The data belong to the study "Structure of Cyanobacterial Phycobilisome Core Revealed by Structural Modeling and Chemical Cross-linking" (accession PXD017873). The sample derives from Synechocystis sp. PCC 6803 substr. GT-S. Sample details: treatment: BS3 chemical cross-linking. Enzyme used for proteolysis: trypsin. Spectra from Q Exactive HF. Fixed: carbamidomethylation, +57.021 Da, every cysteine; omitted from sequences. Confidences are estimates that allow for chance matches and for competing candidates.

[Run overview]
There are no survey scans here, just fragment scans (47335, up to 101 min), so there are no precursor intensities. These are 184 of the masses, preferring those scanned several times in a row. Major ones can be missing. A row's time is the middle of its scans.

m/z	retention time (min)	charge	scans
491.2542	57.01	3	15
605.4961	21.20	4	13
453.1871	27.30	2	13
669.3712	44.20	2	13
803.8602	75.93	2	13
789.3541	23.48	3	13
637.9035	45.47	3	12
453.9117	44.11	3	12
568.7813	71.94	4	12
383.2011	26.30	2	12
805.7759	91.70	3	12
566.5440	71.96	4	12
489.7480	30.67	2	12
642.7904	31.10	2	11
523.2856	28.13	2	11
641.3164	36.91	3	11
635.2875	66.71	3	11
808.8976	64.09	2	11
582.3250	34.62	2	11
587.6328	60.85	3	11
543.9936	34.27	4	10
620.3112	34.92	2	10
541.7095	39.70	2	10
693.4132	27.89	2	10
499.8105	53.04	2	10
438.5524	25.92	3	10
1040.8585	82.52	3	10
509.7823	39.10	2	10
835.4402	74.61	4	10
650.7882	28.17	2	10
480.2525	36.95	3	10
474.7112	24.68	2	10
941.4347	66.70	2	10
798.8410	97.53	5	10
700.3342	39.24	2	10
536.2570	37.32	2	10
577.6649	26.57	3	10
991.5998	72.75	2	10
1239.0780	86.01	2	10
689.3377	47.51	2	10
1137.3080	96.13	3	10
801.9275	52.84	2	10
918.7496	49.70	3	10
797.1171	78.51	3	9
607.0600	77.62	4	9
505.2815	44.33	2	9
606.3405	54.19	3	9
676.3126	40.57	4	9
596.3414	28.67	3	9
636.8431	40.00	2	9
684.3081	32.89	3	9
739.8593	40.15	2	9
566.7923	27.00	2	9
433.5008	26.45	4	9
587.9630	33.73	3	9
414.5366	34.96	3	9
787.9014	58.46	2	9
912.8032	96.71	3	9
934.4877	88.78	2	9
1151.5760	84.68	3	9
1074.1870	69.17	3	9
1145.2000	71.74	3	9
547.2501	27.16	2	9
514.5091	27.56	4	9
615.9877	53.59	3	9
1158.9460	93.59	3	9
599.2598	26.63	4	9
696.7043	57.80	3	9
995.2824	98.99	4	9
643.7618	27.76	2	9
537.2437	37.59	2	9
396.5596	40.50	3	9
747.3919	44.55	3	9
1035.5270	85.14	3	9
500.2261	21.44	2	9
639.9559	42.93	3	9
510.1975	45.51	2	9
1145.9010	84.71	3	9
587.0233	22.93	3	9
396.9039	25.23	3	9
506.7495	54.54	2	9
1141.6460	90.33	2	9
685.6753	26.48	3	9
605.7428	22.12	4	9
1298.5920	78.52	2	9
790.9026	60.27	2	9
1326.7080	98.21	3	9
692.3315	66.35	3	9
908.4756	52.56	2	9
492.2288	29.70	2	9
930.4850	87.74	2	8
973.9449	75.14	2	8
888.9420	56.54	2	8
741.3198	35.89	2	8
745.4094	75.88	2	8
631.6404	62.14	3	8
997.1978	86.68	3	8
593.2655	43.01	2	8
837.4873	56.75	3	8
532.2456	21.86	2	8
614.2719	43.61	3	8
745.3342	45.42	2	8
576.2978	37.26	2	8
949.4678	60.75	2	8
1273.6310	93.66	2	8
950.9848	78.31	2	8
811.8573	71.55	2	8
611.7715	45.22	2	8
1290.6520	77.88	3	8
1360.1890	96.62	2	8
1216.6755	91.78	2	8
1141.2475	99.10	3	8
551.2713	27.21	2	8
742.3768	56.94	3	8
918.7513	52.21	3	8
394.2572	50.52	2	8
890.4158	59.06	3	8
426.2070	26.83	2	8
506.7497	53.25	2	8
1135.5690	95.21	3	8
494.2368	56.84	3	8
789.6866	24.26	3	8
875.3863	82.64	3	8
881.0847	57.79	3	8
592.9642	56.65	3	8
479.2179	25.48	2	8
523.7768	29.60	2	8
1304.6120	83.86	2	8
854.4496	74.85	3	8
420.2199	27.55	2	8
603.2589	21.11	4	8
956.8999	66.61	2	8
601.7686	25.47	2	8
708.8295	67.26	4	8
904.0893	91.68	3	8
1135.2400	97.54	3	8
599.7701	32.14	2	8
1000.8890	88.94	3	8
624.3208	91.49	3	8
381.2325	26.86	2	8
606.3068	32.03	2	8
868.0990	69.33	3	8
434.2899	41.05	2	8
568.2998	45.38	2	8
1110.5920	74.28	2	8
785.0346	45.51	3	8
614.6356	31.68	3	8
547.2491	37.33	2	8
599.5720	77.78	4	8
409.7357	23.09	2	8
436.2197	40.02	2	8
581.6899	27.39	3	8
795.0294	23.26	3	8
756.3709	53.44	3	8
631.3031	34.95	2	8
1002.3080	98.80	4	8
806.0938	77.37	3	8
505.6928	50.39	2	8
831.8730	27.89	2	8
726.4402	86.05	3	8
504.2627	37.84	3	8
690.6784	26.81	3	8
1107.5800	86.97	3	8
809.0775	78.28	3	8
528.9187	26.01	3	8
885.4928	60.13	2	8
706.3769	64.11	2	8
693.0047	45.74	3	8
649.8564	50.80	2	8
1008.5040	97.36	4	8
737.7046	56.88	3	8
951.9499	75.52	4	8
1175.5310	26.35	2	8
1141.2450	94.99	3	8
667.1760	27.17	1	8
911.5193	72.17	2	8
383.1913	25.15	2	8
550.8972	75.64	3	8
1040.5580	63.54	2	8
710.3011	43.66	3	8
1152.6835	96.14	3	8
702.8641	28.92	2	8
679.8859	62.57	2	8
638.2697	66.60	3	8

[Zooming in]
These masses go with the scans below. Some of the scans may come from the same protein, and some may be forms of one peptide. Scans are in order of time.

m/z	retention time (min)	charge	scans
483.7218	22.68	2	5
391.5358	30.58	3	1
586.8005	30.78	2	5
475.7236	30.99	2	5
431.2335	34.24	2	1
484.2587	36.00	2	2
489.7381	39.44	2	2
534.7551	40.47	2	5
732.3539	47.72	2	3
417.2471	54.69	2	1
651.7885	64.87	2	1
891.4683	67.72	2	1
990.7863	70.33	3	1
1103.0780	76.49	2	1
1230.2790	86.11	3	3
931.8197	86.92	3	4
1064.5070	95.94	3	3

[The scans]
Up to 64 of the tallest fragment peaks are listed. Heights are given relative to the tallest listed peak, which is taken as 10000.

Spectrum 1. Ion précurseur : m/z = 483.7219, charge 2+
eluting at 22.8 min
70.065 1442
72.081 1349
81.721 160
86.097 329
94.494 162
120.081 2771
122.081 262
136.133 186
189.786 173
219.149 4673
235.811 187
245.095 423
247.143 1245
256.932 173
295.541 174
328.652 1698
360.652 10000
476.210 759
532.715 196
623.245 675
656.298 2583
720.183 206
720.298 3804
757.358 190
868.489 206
Ions assigned: 476.210 is y4; 623.245 is y5; 720.298 is y6; 360.652 is y6²⁺; 247.143 is b2; 656.298 is y6-CH4SO; 328.652 is y6-CH4SO²⁺; 219.149 is a2; 245.095 is internal PM(ox); 70.065 is immonium P; 72.081 is immonium V; 120.081 is immonium F
Best match: FVPM(ox)EGDR
ID confidence: probable
Close rivals: none in contention
From: Glutamate decarboxylase (gad, P73043)

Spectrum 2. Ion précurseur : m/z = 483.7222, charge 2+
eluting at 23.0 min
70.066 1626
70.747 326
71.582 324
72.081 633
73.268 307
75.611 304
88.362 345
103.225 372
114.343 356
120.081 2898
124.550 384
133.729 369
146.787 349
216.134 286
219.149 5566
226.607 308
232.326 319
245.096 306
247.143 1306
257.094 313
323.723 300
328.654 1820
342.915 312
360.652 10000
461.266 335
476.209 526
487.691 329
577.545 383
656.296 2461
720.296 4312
The same precursor as scan 1 and at about the same time. The peaks in common include that scan's b2, y4, y6 and y6²⁺.
Ions assigned: 476.209 is y4; 720.296 is y6; 360.652 is y6²⁺; 247.143 is b2; 656.296 is y6-CH4SO; 328.654 is y6-CH4SO²⁺; 219.149 is a2; 245.096 is internal PM(ox); 70.066 is immonium P; 72.081 is immonium V; 120.081 is immonium F
Best match: FVPM(ox)EGDR
ID confidence: likely
Close rivals: none in contention
From: Glutamate decarboxylase (gad, P73043), if the peptide is right

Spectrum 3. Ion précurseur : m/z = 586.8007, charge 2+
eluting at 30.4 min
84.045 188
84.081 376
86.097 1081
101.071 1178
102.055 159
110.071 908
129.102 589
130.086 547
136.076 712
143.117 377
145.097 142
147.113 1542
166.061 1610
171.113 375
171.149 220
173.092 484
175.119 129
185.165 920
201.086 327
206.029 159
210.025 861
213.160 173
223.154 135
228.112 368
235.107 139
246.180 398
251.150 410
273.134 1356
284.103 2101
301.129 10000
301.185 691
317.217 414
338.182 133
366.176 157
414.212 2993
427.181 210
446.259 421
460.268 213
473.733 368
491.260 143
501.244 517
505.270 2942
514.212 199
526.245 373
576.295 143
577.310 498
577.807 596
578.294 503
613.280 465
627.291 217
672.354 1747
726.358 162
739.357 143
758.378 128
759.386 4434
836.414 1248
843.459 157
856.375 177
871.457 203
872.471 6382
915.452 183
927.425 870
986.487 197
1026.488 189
Ions assigned: 147.113 is y1; 246.180 is y2; 317.217 is y3; 446.259 is y4; 672.354 is y6; 759.386 is y7; 872.471 is y8; 505.270 is y9²⁺; 301.129 is b2; 414.212 is b3; 501.244 is b4; 856.375 is b7; 927.425 is b8; 1026.488 is b9; 129.102 is y1-H2O; 130.086 is y1-NH3; 273.134 is a2; 143.117 is internal AV-CO; 171.113 is internal AV; 173.092 is internal EA-CO; 201.086 is internal EA; 223.154 is internal HI-CO; 251.150 is internal HI; 338.182 is internal HIS; 427.181 is internal PEEA; 84.045 is immonium E-H2O; 84.081 is immonium K-NH3; 86.097 is immonium L/I; 102.055 is immonium E; 110.071 is immonium H; 136.076 is immonium Y
Best match: YHISPEEAVK
ID confidence: confident
Close rivals: none in contention
From: Glutamate decarboxylase (gad, P73043)

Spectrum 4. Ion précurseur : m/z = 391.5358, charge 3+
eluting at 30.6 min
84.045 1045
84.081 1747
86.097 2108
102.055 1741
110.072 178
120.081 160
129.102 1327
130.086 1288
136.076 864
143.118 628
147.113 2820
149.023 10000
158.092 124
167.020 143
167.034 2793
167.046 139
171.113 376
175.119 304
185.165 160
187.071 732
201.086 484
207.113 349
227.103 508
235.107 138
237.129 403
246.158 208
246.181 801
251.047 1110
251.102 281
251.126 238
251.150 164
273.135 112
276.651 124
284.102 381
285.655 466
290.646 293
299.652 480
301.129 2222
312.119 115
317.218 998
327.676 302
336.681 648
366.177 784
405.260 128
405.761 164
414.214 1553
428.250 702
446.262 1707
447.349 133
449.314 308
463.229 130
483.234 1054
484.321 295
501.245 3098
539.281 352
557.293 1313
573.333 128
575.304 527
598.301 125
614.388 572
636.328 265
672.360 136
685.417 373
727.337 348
The same neutral mass as scan 3, in a different charge state and at about the same time. Shared peaks include that scan's b2, b3, b4, y1, y2, y3, y4 and y6.
Ions assigned: 147.113 is y1; 246.181 is y2; 317.218 is y3; 446.262 is y4; 575.304 is y5; 672.360 is y6; 336.681 is y6²⁺; 301.129 is b2; 414.214 is b3; 501.245 is b4; 251.126 is b4²⁺; 598.301 is b5; 299.652 is b5²⁺; 727.337 is b6; 129.102 is y1-H2O; 130.086 is y1-NH3; 428.250 is y4-H2O; 557.293 is y5-H2O; 327.676 is y6-H2O²⁺; 483.234 is b4-H2O; 290.646 is b5-H2O²⁺; 273.135 is a2; 143.118 is internal AV-CO; 171.113 is internal AV; 201.086 is internal EA; 227.103 is internal PE; 251.150 is internal HI; 84.045 is immonium E-H2O; 84.081 is immonium K-NH3; 86.097 is immonium L/I; 102.055 is immonium E; 110.072 is immonium H; 136.076 is immonium Y
Best match: YHISPEEAVK
ID confidence: confident
Close rivals: none in contention
From: Glutamate decarboxylase (gad, P73043)

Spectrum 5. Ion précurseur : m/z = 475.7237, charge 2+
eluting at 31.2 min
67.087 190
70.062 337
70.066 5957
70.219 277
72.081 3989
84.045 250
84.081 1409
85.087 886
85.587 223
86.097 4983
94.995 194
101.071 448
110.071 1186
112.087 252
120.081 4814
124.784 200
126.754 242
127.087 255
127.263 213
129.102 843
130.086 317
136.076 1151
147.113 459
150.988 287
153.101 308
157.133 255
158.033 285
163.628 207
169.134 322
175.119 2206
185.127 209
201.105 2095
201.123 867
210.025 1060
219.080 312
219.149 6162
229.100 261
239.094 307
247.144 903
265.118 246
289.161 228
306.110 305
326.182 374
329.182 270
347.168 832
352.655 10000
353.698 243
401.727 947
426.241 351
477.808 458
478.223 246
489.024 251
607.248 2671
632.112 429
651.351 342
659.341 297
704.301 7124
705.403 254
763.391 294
Relative to scan 1, the neutral mass is about 16.00 Da lighter. The peaks in common include scan 1's b2. Moved by the same mass, divided by the ion's charge: that scan's y5 to 607.248, y6 to 704.301, y6²⁺ to 352.655.
Ions assigned: 175.119 is y1; 347.168 is y3; 607.248 is y5; 704.301 is y6; 352.655 is y6²⁺; 247.144 is b2; 326.182 is b3-H2O; 219.149 is a2; 201.105 is internal PM-CO; 229.100 is internal PM; 70.066 is immonium P; 72.081 is immonium V; 84.045 is immonium E-H2O; 112.087 is immonium R-NH3; 120.081 is immonium F
Best match: FVPMEGDR
ID confidence: likely
Close rivals: none in contention
From: Glutamate decarboxylase (gad, P73043), if the peptide is right

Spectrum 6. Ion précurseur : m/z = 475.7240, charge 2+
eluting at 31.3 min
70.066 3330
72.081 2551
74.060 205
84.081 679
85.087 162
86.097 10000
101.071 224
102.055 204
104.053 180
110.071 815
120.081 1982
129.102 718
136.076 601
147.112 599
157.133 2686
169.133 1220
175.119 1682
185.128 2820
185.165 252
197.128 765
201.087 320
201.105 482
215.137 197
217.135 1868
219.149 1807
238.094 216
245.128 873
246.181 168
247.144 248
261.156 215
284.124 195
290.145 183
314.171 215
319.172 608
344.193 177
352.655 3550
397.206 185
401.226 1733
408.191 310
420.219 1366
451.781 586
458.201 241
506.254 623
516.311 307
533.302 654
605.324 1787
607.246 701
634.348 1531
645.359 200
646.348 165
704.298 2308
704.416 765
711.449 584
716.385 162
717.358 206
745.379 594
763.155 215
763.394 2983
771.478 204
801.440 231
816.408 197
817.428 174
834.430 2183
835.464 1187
Compared with scan 1, this peptide measures about 16.00 Da lighter. The peaks in common include that scan's b2. Moved by the same mass, divided by the ion's charge: that scan's y5 to 607.246, y6 to 704.298, y6²⁺ to 352.655.
Ions assigned: 175.119 is y1; 290.145 is y2; 607.246 is y5; 704.298 is y6; 352.655 is y6²⁺; 247.144 is b2; 344.193 is b3; 458.201 is y4-H2O; 219.149 is a2; 70.066 is immonium P; 72.081 is immonium V; 102.055 is immonium E; 104.053 is immonium M; 120.081 is immonium F
Best match: FVPMEGDR
ID confidence: probable
Close rivals: none in contention
From: Glutamate decarboxylase (gad, P73043)
Probably co-isolated: IAETLTGSR, charge 2, m/z 474.26; its peaks: 185.128 is b2; 314.171 is b3; 319.172 is y3; 420.219 is y4; 533.302 is y5; 634.348 is y6; 763.394 is y7; 834.430 is y8

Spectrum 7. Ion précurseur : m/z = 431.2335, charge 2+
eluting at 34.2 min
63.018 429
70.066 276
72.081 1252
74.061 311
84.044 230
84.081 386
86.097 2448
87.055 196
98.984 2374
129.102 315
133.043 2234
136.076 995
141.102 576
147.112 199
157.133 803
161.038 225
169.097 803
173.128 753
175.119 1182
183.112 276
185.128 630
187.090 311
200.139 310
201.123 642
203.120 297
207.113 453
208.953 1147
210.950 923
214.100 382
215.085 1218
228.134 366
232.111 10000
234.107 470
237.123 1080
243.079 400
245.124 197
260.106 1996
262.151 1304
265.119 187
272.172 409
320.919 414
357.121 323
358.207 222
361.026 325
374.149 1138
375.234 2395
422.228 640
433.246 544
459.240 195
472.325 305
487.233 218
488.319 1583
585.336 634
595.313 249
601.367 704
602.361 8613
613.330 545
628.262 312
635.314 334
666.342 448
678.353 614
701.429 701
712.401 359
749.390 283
Ions assigned: 175.119 is y1; 262.151 is y2; 375.234 is y3; 488.319 is y4; 602.361 is y5; 701.429 is y6; 260.106 is b2; 374.149 is b3; 487.233 is b4; 245.124 is y2-NH3; 358.207 is y3-NH3; 585.336 is y5-NH3; 357.121 is b3-NH3; 133.043 is a1; 232.111 is a2; 459.240 is a4; 422.228 is parent-H2O²⁺; 173.128 is internal LS-CO; 183.112 is internal LS-H2O; 200.139 is internal NI-CO; 201.123 is internal LS; 228.134 is internal NI; 72.081 is immonium V; 86.097 is immonium L/I; 87.055 is immonium N
Best match: CVNILSR
ID confidence: confident
Close rivals: none in contention
From: Glutamate decarboxylase (gad, P73043)

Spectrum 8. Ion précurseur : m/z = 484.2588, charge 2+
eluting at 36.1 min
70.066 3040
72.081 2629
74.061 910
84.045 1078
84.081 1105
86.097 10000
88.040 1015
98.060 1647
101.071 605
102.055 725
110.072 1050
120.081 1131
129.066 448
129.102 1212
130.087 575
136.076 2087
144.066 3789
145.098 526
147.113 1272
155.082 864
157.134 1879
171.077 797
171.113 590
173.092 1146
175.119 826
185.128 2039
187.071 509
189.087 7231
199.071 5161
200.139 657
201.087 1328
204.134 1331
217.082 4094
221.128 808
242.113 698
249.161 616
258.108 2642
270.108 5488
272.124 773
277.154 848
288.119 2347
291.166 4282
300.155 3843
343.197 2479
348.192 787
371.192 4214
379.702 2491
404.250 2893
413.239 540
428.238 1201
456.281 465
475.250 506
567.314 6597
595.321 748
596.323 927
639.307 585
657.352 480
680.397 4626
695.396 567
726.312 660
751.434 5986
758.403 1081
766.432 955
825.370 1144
Ions assigned: 147.113 is y1; 204.134 is y2; 291.166 is y3; 404.250 is y4; 567.314 is y5; 680.397 is y6; 751.434 is y7; 217.082 is b2; 288.119 is b3; 129.102 is y1-H2O; 130.087 is y1-NH3; 199.071 is b2-H2O; 270.108 is b3-H2O; 88.040 is a1; 189.087 is a2; 475.250 is parent-H2O²⁺; 145.098 is internal TA-CO; 155.082 is internal TA-H2O; 157.134 is internal AL-CO; 173.092 is internal TA; 185.128 is internal AL; 249.161 is internal LY-CO; 277.154 is internal LY; 348.192 is internal ALY; 74.061 is immonium T; 84.081 is immonium K-NH3; 86.097 is immonium L/I; 136.076 is immonium Y
Best match: DTALYLSGK
ID confidence: confident
Close rivals: none in contention
From: Glutamate decarboxylase (gad, P73043)

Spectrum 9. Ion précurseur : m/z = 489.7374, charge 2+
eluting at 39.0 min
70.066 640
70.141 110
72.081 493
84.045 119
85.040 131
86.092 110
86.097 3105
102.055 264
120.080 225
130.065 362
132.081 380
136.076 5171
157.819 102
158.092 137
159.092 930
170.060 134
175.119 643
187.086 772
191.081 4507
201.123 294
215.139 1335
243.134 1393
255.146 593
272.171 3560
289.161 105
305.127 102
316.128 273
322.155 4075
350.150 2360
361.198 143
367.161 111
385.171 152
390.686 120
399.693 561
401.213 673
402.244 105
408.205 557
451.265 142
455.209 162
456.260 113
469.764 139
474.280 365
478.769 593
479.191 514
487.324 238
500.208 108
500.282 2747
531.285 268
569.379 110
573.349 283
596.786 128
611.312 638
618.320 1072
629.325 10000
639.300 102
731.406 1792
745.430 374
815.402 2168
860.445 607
Ions assigned: 175.119 is y1; 272.171 is y2; 401.213 is y3; 500.282 is y4; 629.325 is y5; 815.402 is y6; 408.205 is y6²⁺; 350.150 is b2; 479.191 is b3; 158.092 is y1-NH3; 255.146 is y2-NH3; 611.312 is y5-H2O; 399.693 is y6-NH3²⁺; 322.155 is a2; 316.128 is internal WE; 70.066 is immonium P; 72.081 is immonium V; 84.045 is immonium E-H2O; 102.055 is immonium E; 136.076 is immonium Y; 159.092 is immonium W
Best match: YWEVEPR
ID confidence: confident
Close rivals: none in contention
From: Glutamate decarboxylase (gad, P73043)

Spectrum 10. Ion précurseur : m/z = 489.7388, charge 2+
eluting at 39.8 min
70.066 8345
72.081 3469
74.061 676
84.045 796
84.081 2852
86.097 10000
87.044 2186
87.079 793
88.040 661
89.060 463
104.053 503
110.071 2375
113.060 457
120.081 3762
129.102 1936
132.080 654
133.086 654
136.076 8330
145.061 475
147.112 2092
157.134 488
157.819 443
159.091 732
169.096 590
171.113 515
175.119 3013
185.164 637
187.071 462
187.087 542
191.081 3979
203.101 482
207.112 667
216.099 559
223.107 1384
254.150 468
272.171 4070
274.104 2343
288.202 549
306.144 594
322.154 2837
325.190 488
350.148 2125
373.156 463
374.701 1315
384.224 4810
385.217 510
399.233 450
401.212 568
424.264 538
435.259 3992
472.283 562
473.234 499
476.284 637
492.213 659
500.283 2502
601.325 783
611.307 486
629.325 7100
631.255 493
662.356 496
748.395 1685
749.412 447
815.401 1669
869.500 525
Same precursor as scan 9. The peaks in common include that scan's b2, y1, y2, y3, y4, y5 and y6.
Ions assigned: 175.119 is y1; 272.171 is y2; 401.212 is y3; 500.283 is y4; 629.325 is y5; 815.401 is y6; 350.148 is b2; 611.307 is y5-H2O; 322.154 is a2; 70.066 is immonium P; 72.081 is immonium V; 84.045 is immonium E-H2O; 136.076 is immonium Y; 159.091 is immonium W
Best match: YWEVEPR
ID confidence: confident
Close rivals: none in contention
From: Glutamate decarboxylase (gad, P73043)

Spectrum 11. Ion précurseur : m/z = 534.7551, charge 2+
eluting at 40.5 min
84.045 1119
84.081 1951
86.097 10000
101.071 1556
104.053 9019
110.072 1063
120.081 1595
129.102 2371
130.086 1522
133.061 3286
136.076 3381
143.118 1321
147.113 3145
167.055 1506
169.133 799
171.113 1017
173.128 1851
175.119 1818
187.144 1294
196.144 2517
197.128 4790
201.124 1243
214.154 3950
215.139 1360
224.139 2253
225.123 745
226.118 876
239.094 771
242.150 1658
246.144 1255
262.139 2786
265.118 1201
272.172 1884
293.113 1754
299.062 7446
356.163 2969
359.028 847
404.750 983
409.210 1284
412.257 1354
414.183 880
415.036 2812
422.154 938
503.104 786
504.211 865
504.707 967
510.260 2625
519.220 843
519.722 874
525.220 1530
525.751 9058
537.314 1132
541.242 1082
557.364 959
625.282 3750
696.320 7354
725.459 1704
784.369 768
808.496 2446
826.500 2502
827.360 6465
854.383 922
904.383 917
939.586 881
Ions assigned: 147.113 is y1; 262.139 is y2; 409.210 is y3; 510.260 is y4; 625.282 is y5; 696.320 is y6; 827.360 is y7; 414.183 is y7²⁺; 242.150 is b2; 129.102 is y1-H2O; 130.086 is y1-NH3; 224.139 is b2-H2O; 225.123 is b2-NH3; 356.163 is b3-NH3; 541.242 is b5-H2O; 904.383 is b8-H2O; 101.071 is a1; 214.154 is a2; 525.751 is parent-H2O²⁺; 84.045 is immonium Q-NH3; 84.081 is immonium K-NH3; 86.097 is immonium L/I; 104.053 is immonium M; 120.081 is immonium F
Best match: QLMADTFDK
ID confidence: confident
Close rivals: none in contention
From: Glutamate decarboxylase (gad, P73043)

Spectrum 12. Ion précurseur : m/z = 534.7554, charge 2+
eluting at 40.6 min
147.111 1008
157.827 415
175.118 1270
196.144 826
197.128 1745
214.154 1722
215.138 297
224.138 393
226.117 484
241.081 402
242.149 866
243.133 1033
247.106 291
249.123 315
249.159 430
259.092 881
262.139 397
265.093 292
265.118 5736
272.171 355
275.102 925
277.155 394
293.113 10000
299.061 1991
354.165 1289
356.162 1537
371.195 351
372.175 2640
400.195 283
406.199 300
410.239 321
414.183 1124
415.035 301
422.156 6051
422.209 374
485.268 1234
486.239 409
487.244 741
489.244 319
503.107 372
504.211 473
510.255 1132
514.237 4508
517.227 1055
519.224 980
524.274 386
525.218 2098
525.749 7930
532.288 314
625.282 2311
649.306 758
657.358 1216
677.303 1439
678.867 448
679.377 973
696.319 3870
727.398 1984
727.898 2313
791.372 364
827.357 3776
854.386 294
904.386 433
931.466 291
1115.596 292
The same precursor as scan 11 and at about the same time. The peaks in common include scan 11's b2, y1, y2, y4, y5, y6, y7 and y7²⁺.
Ions assigned: 147.111 is y1; 262.139 is y2; 510.255 is y4; 625.282 is y5; 696.319 is y6; 827.357 is y7; 414.183 is y7²⁺; 242.149 is b2; 224.138 is b2-H2O; 356.162 is b3-NH3; 904.386 is b8-H2O; 214.154 is a2; 525.749 is parent-H2O²⁺
Best match: QLMADTFDK
ID confidence: confident
Close rivals: none in contention
From: Glutamate decarboxylase (gad, P73043)
Probably co-isolated: RDQNYPGAIAIHHPNVAEK, charge 4, m/z 533.28; its peaks: 400.195 is b3; 514.237 is b4; 657.358 is y6; 677.303 is b5; 931.466 is y8; 1115.596 is y10

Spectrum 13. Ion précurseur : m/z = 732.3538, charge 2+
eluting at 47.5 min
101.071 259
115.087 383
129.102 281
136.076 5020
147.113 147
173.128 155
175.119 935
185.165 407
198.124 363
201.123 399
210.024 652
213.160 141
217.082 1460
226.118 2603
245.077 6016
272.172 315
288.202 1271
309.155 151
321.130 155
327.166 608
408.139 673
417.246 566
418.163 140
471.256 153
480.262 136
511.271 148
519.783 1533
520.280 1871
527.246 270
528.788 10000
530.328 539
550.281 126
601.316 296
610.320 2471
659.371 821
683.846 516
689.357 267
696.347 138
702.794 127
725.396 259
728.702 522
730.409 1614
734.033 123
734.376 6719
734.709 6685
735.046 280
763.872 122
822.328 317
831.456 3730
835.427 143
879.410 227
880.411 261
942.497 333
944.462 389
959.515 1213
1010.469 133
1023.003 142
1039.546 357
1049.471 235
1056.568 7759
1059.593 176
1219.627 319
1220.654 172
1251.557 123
Ions assigned: 175.119 is y1; 288.202 is y2; 417.246 is y3; 530.328 is y4; 659.371 is y5; 730.409 is y6; 831.456 is y7; 959.515 is y8; 480.262 is y8²⁺; 1056.568 is y9; 528.788 is y9²⁺; 1219.627 is y10; 610.320 is y10²⁺; 245.077 is b2; 408.139 is b3; 942.497 is y8-NH3; 471.256 is y8-H2O²⁺; 1039.546 is y9-NH3; 519.783 is y9-H2O²⁺; 601.316 is y10-H2O²⁺; 217.082 is a2; 198.124 is internal PQ-CO; 226.118 is internal PQ; 309.155 is internal PQT-H2O; 327.166 is internal PQT; 527.246 is internal PQTAE; 101.071 is immonium Q; 136.076 is immonium Y; 520.280 is y9-H2O²⁺+i
Best match: DEYPQTAEIELR
ID confidence: confident
Close rivals: none in contention
From: Glutamate decarboxylase (gad, P73043)

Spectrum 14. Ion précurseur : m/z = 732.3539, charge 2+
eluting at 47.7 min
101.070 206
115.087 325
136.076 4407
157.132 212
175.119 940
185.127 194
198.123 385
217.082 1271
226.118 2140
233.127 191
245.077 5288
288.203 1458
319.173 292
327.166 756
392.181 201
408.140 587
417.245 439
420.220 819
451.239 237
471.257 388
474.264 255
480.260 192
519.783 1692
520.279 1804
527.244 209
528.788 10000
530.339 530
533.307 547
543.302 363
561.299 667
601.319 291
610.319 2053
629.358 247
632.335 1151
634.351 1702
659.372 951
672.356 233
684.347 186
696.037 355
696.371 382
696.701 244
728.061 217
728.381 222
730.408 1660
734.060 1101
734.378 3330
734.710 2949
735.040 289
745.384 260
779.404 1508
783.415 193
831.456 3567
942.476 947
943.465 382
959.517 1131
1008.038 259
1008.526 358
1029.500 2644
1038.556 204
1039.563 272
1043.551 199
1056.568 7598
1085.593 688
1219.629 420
Same precursor as scan 13 and at about the same time. Shared peaks include scan 13's y6, y7, y8, y8²⁺, y9, y9²⁺, y10 and y10²⁺.
Ions assigned: 175.119 is y1; 288.203 is y2; 417.245 is y3; 659.372 is y5; 730.408 is y6; 831.456 is y7; 959.517 is y8; 480.260 is y8²⁺; 1056.568 is y9; 528.788 is y9²⁺; 1219.629 is y10; 610.319 is y10²⁺; 245.077 is b2; 408.140 is b3; 471.257 is y8-H2O²⁺; 1038.556 is y9-H2O; 519.783 is y9-H2O²⁺; 520.279 is y9-NH3²⁺; 601.319 is y10-H2O²⁺; 217.082 is a2; 198.123 is internal PQ-CO; 226.118 is internal PQ; 327.166 is internal PQT; 527.244 is internal PQTAE; 101.070 is immonium Q; 136.076 is immonium Y
Best match: DEYPQTAEIELR
ID confidence: confident
Close rivals: none in contention
From: Glutamate decarboxylase (gad, P73043)

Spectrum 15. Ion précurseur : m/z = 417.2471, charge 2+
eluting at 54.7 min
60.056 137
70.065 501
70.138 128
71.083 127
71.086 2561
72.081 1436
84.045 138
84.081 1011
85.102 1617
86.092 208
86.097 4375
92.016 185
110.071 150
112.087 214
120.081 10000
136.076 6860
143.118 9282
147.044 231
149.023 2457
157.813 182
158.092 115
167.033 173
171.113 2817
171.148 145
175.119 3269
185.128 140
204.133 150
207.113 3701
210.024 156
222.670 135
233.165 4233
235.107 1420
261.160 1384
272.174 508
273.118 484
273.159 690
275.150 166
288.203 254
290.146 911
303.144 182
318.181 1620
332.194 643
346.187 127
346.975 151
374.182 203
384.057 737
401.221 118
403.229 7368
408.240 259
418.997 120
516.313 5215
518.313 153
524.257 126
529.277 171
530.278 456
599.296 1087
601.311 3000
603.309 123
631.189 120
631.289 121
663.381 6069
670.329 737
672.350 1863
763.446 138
Ions assigned: 175.119 is y1; 290.146 is y2; 403.229 is y3; 516.313 is y4; 663.381 is y5; 332.194 is y5²⁺; 171.113 is b2; 318.181 is b3; 158.092 is y1-NH3; 273.118 is y2-NH3; 143.118 is a2; 408.240 is parent-H2O²⁺; 233.165 is internal LF-CO; 261.160 is internal LF; 86.097 is immonium L/I; 112.087 is immonium R-NH3; 120.081 is immonium F
Best match: GLFIIDR
ID confidence: confident
Close rivals: none in contention
From: Putative peroxiredoxin sll0755 (sll0755, Q55624)

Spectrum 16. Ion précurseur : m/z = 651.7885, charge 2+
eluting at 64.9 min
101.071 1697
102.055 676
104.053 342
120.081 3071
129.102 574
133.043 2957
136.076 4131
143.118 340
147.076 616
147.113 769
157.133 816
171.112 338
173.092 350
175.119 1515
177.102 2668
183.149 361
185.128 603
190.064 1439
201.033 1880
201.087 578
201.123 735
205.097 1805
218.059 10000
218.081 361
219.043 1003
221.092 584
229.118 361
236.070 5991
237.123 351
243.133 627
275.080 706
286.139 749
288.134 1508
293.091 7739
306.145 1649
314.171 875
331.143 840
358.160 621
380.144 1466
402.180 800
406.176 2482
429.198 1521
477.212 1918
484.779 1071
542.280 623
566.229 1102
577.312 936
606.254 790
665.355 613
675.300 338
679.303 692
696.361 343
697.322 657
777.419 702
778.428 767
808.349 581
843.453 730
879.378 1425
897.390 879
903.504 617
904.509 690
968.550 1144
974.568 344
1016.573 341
Ions assigned: 236.070 is y2; 293.091 is y3; 406.176 is y4; 477.212 is y5; 606.254 is y6; 205.097 is b2; 306.145 is b3; 697.322 is b6; 897.390 is b8; 218.059 is y2-H2O; 275.080 is y3-H2O; 288.134 is b3-H2O; 566.229 is b5-H2O; 679.303 is b6-H2O; 808.349 is b7-H2O; 177.102 is a2; 143.118 is internal IG-CO; 157.133 is internal AI-CO; 171.112 is internal IG; 173.092 is internal EA-CO; 185.128 is internal AI; 201.087 is internal EA; 201.123 is internal DL-CO; 229.118 is internal DL; 243.133 is internal LE; 314.171 is internal LEA; 331.143 is internal IGC; 358.160 is internal DLE; 380.144 is internal TYD; 402.180 is internal AIGC; 429.198 is internal DLEA; 102.055 is immonium E; 120.081 is immonium F; 133.043 is immonium C(cam); 136.076 is immonium Y
Best match: GFTYDLEAIGCG
ID confidence: confident
Close rivals: none in contention
From: Sll0172 protein (sll0172, Q55558)

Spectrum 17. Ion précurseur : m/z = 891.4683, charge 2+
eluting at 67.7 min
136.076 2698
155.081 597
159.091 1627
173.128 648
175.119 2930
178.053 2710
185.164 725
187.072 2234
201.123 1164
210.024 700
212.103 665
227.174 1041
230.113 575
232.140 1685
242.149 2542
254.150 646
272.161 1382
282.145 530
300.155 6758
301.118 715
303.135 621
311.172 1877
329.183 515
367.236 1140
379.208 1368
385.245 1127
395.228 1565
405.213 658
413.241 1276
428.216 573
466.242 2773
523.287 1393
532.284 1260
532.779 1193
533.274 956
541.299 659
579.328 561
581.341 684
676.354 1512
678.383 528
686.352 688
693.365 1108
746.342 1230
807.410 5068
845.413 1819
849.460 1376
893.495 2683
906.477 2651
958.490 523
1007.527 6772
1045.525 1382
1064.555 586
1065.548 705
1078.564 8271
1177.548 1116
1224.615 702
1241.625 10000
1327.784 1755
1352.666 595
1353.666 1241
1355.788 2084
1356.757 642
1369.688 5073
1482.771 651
Ions assigned: 175.119 is y1; 232.140 is y2; 379.208 is y3; 466.242 is y4; 579.328 is y5; 693.365 is y6; 807.410 is y7; 906.477 is y8; 1007.527 is y9; 1078.564 is y10; 1241.625 is y11; 1369.688 is y12; 1482.771 is y13; 187.072 is b2; 300.155 is b3; 413.241 is b4; 541.299 is b5; 1224.615 is y11-NH3; 1352.666 is y12-NH3; 282.145 is b3-H2O; 395.228 is b4-H2O; 523.287 is b5-H2O; 686.352 is b6-H2O; 958.490 is b9-NH3; 272.161 is a3; 385.245 is a4; 173.128 is internal TV-CO; 201.123 is internal TV; 227.174 is internal IL; 242.149 is internal LQ; 405.213 is internal LQY; 136.076 is immonium Y
Best match: EGILQYATVNNLSFGR
ID confidence: probable
Close rivals: none in contention
From: Putative peroxiredoxin sll0755 (sll0755, Q55624)

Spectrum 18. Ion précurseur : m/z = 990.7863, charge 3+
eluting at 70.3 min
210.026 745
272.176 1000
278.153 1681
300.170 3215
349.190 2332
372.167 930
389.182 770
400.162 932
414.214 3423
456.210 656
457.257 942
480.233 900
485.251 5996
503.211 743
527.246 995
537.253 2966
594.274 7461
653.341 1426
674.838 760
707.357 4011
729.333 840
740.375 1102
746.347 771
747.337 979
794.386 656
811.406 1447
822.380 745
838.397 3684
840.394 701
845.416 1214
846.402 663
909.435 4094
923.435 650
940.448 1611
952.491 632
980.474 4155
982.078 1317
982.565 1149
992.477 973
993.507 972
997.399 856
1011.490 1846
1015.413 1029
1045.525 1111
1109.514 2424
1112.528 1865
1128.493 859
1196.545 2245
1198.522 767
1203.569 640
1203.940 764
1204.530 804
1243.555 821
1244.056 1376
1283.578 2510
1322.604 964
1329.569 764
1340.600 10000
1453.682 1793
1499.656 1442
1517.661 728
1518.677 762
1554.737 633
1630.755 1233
Ions assigned: 278.153 is y2; 349.190 is y3; 480.233 is y4; 537.253 is y5; 594.274 is y6; 707.357 is y7; 838.397 is y8; 909.435 is y9; 980.474 is y10; 1109.514 is y11; 1196.545 is y12; 1283.578 is y13; 1340.600 is y14; 1453.682 is y15; 1554.737 is y16; 1243.555 is y26²⁺; 300.170 is b2; 414.214 is b3; 485.251 is b4; 653.341 is b6; 740.375 is b7; 811.406 is b8; 940.448 is b9; 1011.490 is b10; 1112.528 is b11; 1517.661 is b15; 1630.755 is b16; 794.386 is b8-NH3; 1499.656 is b15-H2O; 272.176 is a2; 457.257 is a4; 372.167 is internal WNA; 456.210 is internal PASAE; 527.246 is internal PASAEA; 1244.056 is y26²⁺+i; 1518.677 is b15+i
Best match: LWNAPASAEATGCSTIGSSEAAMLGGMAMK
ID confidence: confident
Close rivals: none in contention
From: Glutamate decarboxylase (gad, P73043)

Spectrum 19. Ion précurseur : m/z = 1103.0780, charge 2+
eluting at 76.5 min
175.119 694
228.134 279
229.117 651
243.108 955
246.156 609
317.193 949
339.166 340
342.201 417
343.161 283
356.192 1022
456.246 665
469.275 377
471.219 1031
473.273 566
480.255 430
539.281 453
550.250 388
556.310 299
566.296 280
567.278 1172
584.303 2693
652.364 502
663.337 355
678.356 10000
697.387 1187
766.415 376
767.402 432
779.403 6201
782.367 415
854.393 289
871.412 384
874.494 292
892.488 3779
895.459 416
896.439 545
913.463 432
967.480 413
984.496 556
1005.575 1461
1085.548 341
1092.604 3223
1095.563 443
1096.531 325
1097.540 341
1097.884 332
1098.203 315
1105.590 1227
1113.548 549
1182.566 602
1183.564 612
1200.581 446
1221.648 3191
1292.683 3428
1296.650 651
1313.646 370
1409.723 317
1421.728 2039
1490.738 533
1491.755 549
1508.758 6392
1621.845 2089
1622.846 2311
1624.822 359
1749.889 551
Ions assigned: 175.119 is y1; 246.156 is y2; 317.193 is y3; 480.255 is y4; 678.356 is y6; 779.403 is y7; 892.488 is y8; 1005.575 is y9; 1092.604 is y10; 1221.648 is y11; 1292.683 is y12; 1421.728 is y13; 1508.758 is y14; 1621.845 is y15; 1749.889 is y16; 229.117 is b2; 342.201 is b3; 456.246 is b4; 584.303 is b5; 697.387 is b6; 913.463 is b8; 984.496 is b9; 1113.548 is b10; 1200.581 is b11; 1313.646 is b12; 1490.738 is y14-H2O; 566.296 is b5-H2O; 567.278 is b5-NH3; 766.415 is b7-H2O; 895.459 is b8-H2O; 896.439 is b8-NH3; 967.480 is b9-NH3; 1182.566 is b11-H2O; 1409.723 is b13-NH3; 556.310 is a5; 1085.548 is a10; 228.134 is internal LN; 243.108 is internal NQ; 343.161 is internal DLN; 356.192 is internal LNQ; 469.275 is internal LNQL; 471.219 is internal DLNQ; 1183.564 is b11-H2O+i; 1622.846 is y15+i
Best match: IDLNQLSEAESLLTPTYAAR
ID confidence: confident
Close rivals: none in contention
From: Glutamate decarboxylase (gad, P73043)

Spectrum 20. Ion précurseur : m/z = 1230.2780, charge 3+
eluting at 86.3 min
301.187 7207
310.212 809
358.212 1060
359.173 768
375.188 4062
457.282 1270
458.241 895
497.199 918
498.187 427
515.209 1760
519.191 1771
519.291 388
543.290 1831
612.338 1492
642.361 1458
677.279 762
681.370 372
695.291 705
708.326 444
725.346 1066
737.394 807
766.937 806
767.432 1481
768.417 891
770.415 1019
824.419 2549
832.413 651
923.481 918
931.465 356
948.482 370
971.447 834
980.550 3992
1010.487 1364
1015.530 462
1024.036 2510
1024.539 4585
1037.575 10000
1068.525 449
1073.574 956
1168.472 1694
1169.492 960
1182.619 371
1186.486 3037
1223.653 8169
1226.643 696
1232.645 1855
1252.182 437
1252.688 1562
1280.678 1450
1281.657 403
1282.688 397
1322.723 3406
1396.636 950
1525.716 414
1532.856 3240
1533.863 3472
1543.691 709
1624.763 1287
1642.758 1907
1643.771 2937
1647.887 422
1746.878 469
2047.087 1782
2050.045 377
Ions assigned: 301.187 is y3; 543.290 is y5; 642.361 is y6; 770.415 is y7; 980.550 is y9; 1037.575 is y10; 519.291 is y10²⁺; 1223.653 is y11; 612.338 is y11²⁺; 1322.723 is y12; 1532.856 is y14; 766.937 is y14²⁺; 2047.087 is y19; 1024.036 is y19²⁺; 1073.574 is y20²⁺; 1252.182 is y23²⁺; 695.291 is b6; 1186.486 is b11; 1396.636 is b13; 1543.691 is b14; 1642.758 is b15; 1015.530 is y19-NH3²⁺; 677.279 is b6-H2O; 1168.472 is b11-H2O; 1624.763 is b15-H2O; 310.212 is internal PIV; 358.212 is internal PIF; 457.282 is internal PIFV; 515.209 is internal PDSTN; 1024.539 is y19²⁺+i; 1533.863 is y14+i; 1643.771 is b15+i
Best match: YSDDTIFESGAPIFVPDSTNPIVWGPLQVNQPGK
ID confidence: probable
Close rivals: none in contention
From: Sll0172 protein (sll0172, Q55558)

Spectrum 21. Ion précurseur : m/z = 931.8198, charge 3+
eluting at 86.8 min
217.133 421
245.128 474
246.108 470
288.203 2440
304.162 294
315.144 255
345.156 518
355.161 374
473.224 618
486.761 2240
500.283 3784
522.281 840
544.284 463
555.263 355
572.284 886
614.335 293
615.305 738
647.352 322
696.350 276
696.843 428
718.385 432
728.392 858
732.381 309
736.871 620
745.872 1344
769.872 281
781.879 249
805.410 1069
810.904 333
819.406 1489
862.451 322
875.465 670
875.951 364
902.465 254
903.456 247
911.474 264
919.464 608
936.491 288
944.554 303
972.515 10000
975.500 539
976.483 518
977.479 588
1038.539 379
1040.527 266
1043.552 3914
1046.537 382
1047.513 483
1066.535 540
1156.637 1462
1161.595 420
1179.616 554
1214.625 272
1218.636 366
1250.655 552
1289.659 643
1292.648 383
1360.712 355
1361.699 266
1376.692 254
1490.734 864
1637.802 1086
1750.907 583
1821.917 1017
Ions assigned: 288.203 is y2; 500.283 is y4; 615.305 is y5; 728.392 is y6; 875.465 is y7; 972.515 is y8; 486.761 is y8²⁺; 1043.552 is y9; 522.281 is y9²⁺; 1156.637 is y10; 1360.712 is y12; 345.156 is b3; 572.284 is b5; 919.464 is b8; 1218.636 is b11; 1289.659 is b12; 1376.692 is b13; 1490.734 is b15; 745.872 is b15²⁺; 1637.802 is b16; 819.406 is b16²⁺; 1750.907 is b17; 875.951 is b17²⁺; 1821.917 is b18; 911.474 is b18²⁺; 555.263 is b5-NH3; 902.465 is b8-NH3; 736.871 is b15-H2O²⁺; 810.904 is b16-NH3²⁺; 544.284 is a5; 217.133 is internal PF-CO; 245.128 is internal PF; 315.144 is internal WQ; 647.352 is internal PLHIDA
Best match: TGWQVPLHIDAASGGFIAPFLDPDLR
ID confidence: confident
Close rivals: none in contention
From: Glutamate decarboxylase (gad, P73043)

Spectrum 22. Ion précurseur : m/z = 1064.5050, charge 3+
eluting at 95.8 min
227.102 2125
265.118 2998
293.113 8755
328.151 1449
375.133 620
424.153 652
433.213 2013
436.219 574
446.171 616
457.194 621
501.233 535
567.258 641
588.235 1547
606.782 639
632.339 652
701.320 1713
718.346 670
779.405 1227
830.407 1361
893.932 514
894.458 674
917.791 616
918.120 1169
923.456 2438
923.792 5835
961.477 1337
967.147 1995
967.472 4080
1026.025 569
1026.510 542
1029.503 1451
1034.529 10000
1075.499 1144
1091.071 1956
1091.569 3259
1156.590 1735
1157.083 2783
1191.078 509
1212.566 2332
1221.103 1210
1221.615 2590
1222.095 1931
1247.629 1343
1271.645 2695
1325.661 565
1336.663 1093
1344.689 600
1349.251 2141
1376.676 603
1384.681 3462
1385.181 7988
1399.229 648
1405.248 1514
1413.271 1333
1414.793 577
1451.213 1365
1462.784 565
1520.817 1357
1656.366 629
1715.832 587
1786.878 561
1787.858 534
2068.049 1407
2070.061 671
Ions assigned: 433.213 is y4; 718.346 is y7; 1075.499 is y10; 1212.566 is y11; 606.782 is y11²⁺; 1325.661 is y12; 1715.832 is y15; 1786.878 is y16; 893.932 is y16²⁺; 2068.049 is y19; 1034.529 is y19²⁺; 1091.071 is y20²⁺; 1156.590 is y21²⁺; 1221.103 is y22²⁺; 1271.645 is y23²⁺; 1384.681 is y25²⁺; 923.456 is y25³⁺; 293.113 is b2; 424.153 is b3; 701.320 is y7-NH3; 1026.025 is y19-NH3²⁺; 265.118 is a2; 227.102 is internal PE; 328.151 is internal PET; 457.194 is internal PETE; 588.235 is internal PETEM; 923.792 is y25³⁺+i; 1091.569 is y20²⁺+i; 1157.083 is y21²⁺+i; 1221.615 is y22²⁺+i; 1385.181 is y25²⁺+i
Best match: YEMPETEMLPAIAYNLIHDELGLDGNSR
ID confidence: confident
Close rivals: none in contention
From: Glutamate decarboxylase (gad, P73043)

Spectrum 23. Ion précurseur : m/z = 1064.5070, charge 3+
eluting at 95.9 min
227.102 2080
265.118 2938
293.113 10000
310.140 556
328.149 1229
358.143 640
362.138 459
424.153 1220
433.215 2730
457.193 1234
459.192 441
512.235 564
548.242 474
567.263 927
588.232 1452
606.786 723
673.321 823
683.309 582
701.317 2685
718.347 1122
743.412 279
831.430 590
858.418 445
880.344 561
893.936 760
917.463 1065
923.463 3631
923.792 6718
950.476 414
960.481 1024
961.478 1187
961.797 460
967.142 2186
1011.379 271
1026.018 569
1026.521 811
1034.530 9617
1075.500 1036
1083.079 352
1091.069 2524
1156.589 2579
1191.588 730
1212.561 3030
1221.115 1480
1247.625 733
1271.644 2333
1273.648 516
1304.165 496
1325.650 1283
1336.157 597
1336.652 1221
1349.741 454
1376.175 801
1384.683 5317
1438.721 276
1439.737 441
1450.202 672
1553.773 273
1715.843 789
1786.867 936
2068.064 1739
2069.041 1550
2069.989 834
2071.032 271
The same precursor as scan 22 and at about the same time. Recurring here: scan 22's y19, y19²⁺, y20²⁺, y21²⁺, y22²⁺, y23²⁺, y25²⁺ and y25³⁺.
Ions assigned: 433.215 is y4; 548.242 is y5; 718.347 is y7; 831.430 is y8; 960.481 is y9; 1075.500 is y10; 1212.561 is y11; 606.786 is y11²⁺; 1325.650 is y12; 1438.721 is y13; 1715.843 is y15; 858.418 is y15²⁺; 1786.867 is y16; 893.936 is y16²⁺; 950.476 is y17²⁺; 2068.064 is y19; 1034.530 is y19²⁺; 1091.069 is y20²⁺; 1156.589 is y21²⁺; 1221.115 is y22²⁺; 1271.644 is y23²⁺; 1336.157 is y24²⁺; 1384.683 is y25²⁺; 923.463 is y25³⁺; 1450.202 is y26²⁺; 967.142 is y26³⁺; 293.113 is b2; 424.153 is b3; 880.344 is b7; 1011.379 is b8; 701.317 is y7-NH3; 1026.018 is y19-NH3²⁺; 1376.175 is y25-NH3²⁺; 265.118 is a2; 227.102 is internal PE; 310.140 is internal PET-H2O; 328.149 is internal PET; 358.143 is internal EMP; 362.138 is internal TEM; 457.193 is internal PETE; 459.192 is internal MPET; 588.232 is internal PETEM; 923.792 is y25³⁺+i; 961.478 is y9+i; 1026.521 is y19-NH3²⁺+i; 1336.652 is y24²⁺+i
Best match: YEMPETEMLPAIAYNLIHDELGLDGNSR
ID confidence: confident
Close rivals: none in contention
From: Glutamate decarboxylase (gad, P73043)

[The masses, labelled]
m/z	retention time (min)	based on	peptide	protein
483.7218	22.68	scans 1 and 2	FVPM(ox)EGDR	gad
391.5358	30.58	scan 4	YHISPEEAVK	gad
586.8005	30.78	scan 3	YHISPEEAVK	gad
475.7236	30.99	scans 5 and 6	FVPMEGDR	gad
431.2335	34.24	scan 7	CVNILSR	gad
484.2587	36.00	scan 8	DTALYLSGK	gad
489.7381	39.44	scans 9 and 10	YWEVEPR	gad
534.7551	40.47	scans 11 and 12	QLMADTFDK	gad
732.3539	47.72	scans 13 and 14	DEYPQTAEIELR	gad
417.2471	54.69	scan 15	GLFIIDR	sll0755
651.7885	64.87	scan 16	GFTYDLEAIGCG	Sll0172 protein (Q55558)
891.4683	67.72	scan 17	EGILQYATVNNLSFGR	sll0755
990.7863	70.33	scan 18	LWNAPASAEATGCSTIGSSEAAMLGGMAMK	gad
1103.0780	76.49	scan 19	IDLNQLSEAESLLTPTYAAR	gad
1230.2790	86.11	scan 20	YSDDTIFESGAPIFVPDSTNPIVWGPLQVNQPGK	Sll0172 protein (Q55558)
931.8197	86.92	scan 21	TGWQVPLHIDAASGGFIAPFLDPDLR	gad
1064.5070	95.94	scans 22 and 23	YEMPETEMLPAIAYNLIHDELGLDGNSR	gad

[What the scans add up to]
- Scans 1, 3, 4, 6, 7, 8, 9, 10, 11, 12, 13, 14, 18, 19, 21, 22 and 23: 11 peptides of Glutamate decarboxylase (gad, P73043). These scans cover residues 6-25, 34-61, 78-86, 92-140, 175-199, 237-262 and 351-359 of its 467 residues. Scans 2 and 5 may belong here too.
- Scans 15 and 17: 2 peptides of Putative peroxiredoxin sll0755 (sll0755, Q55624). These scans cover residues 127-149 of its 200 residues.
- Scans 16 and 20: 2 peptides of Sll0172 protein (sll0172, Q55558). These scans cover residues 87-120 and 141-152 of its 152 residues.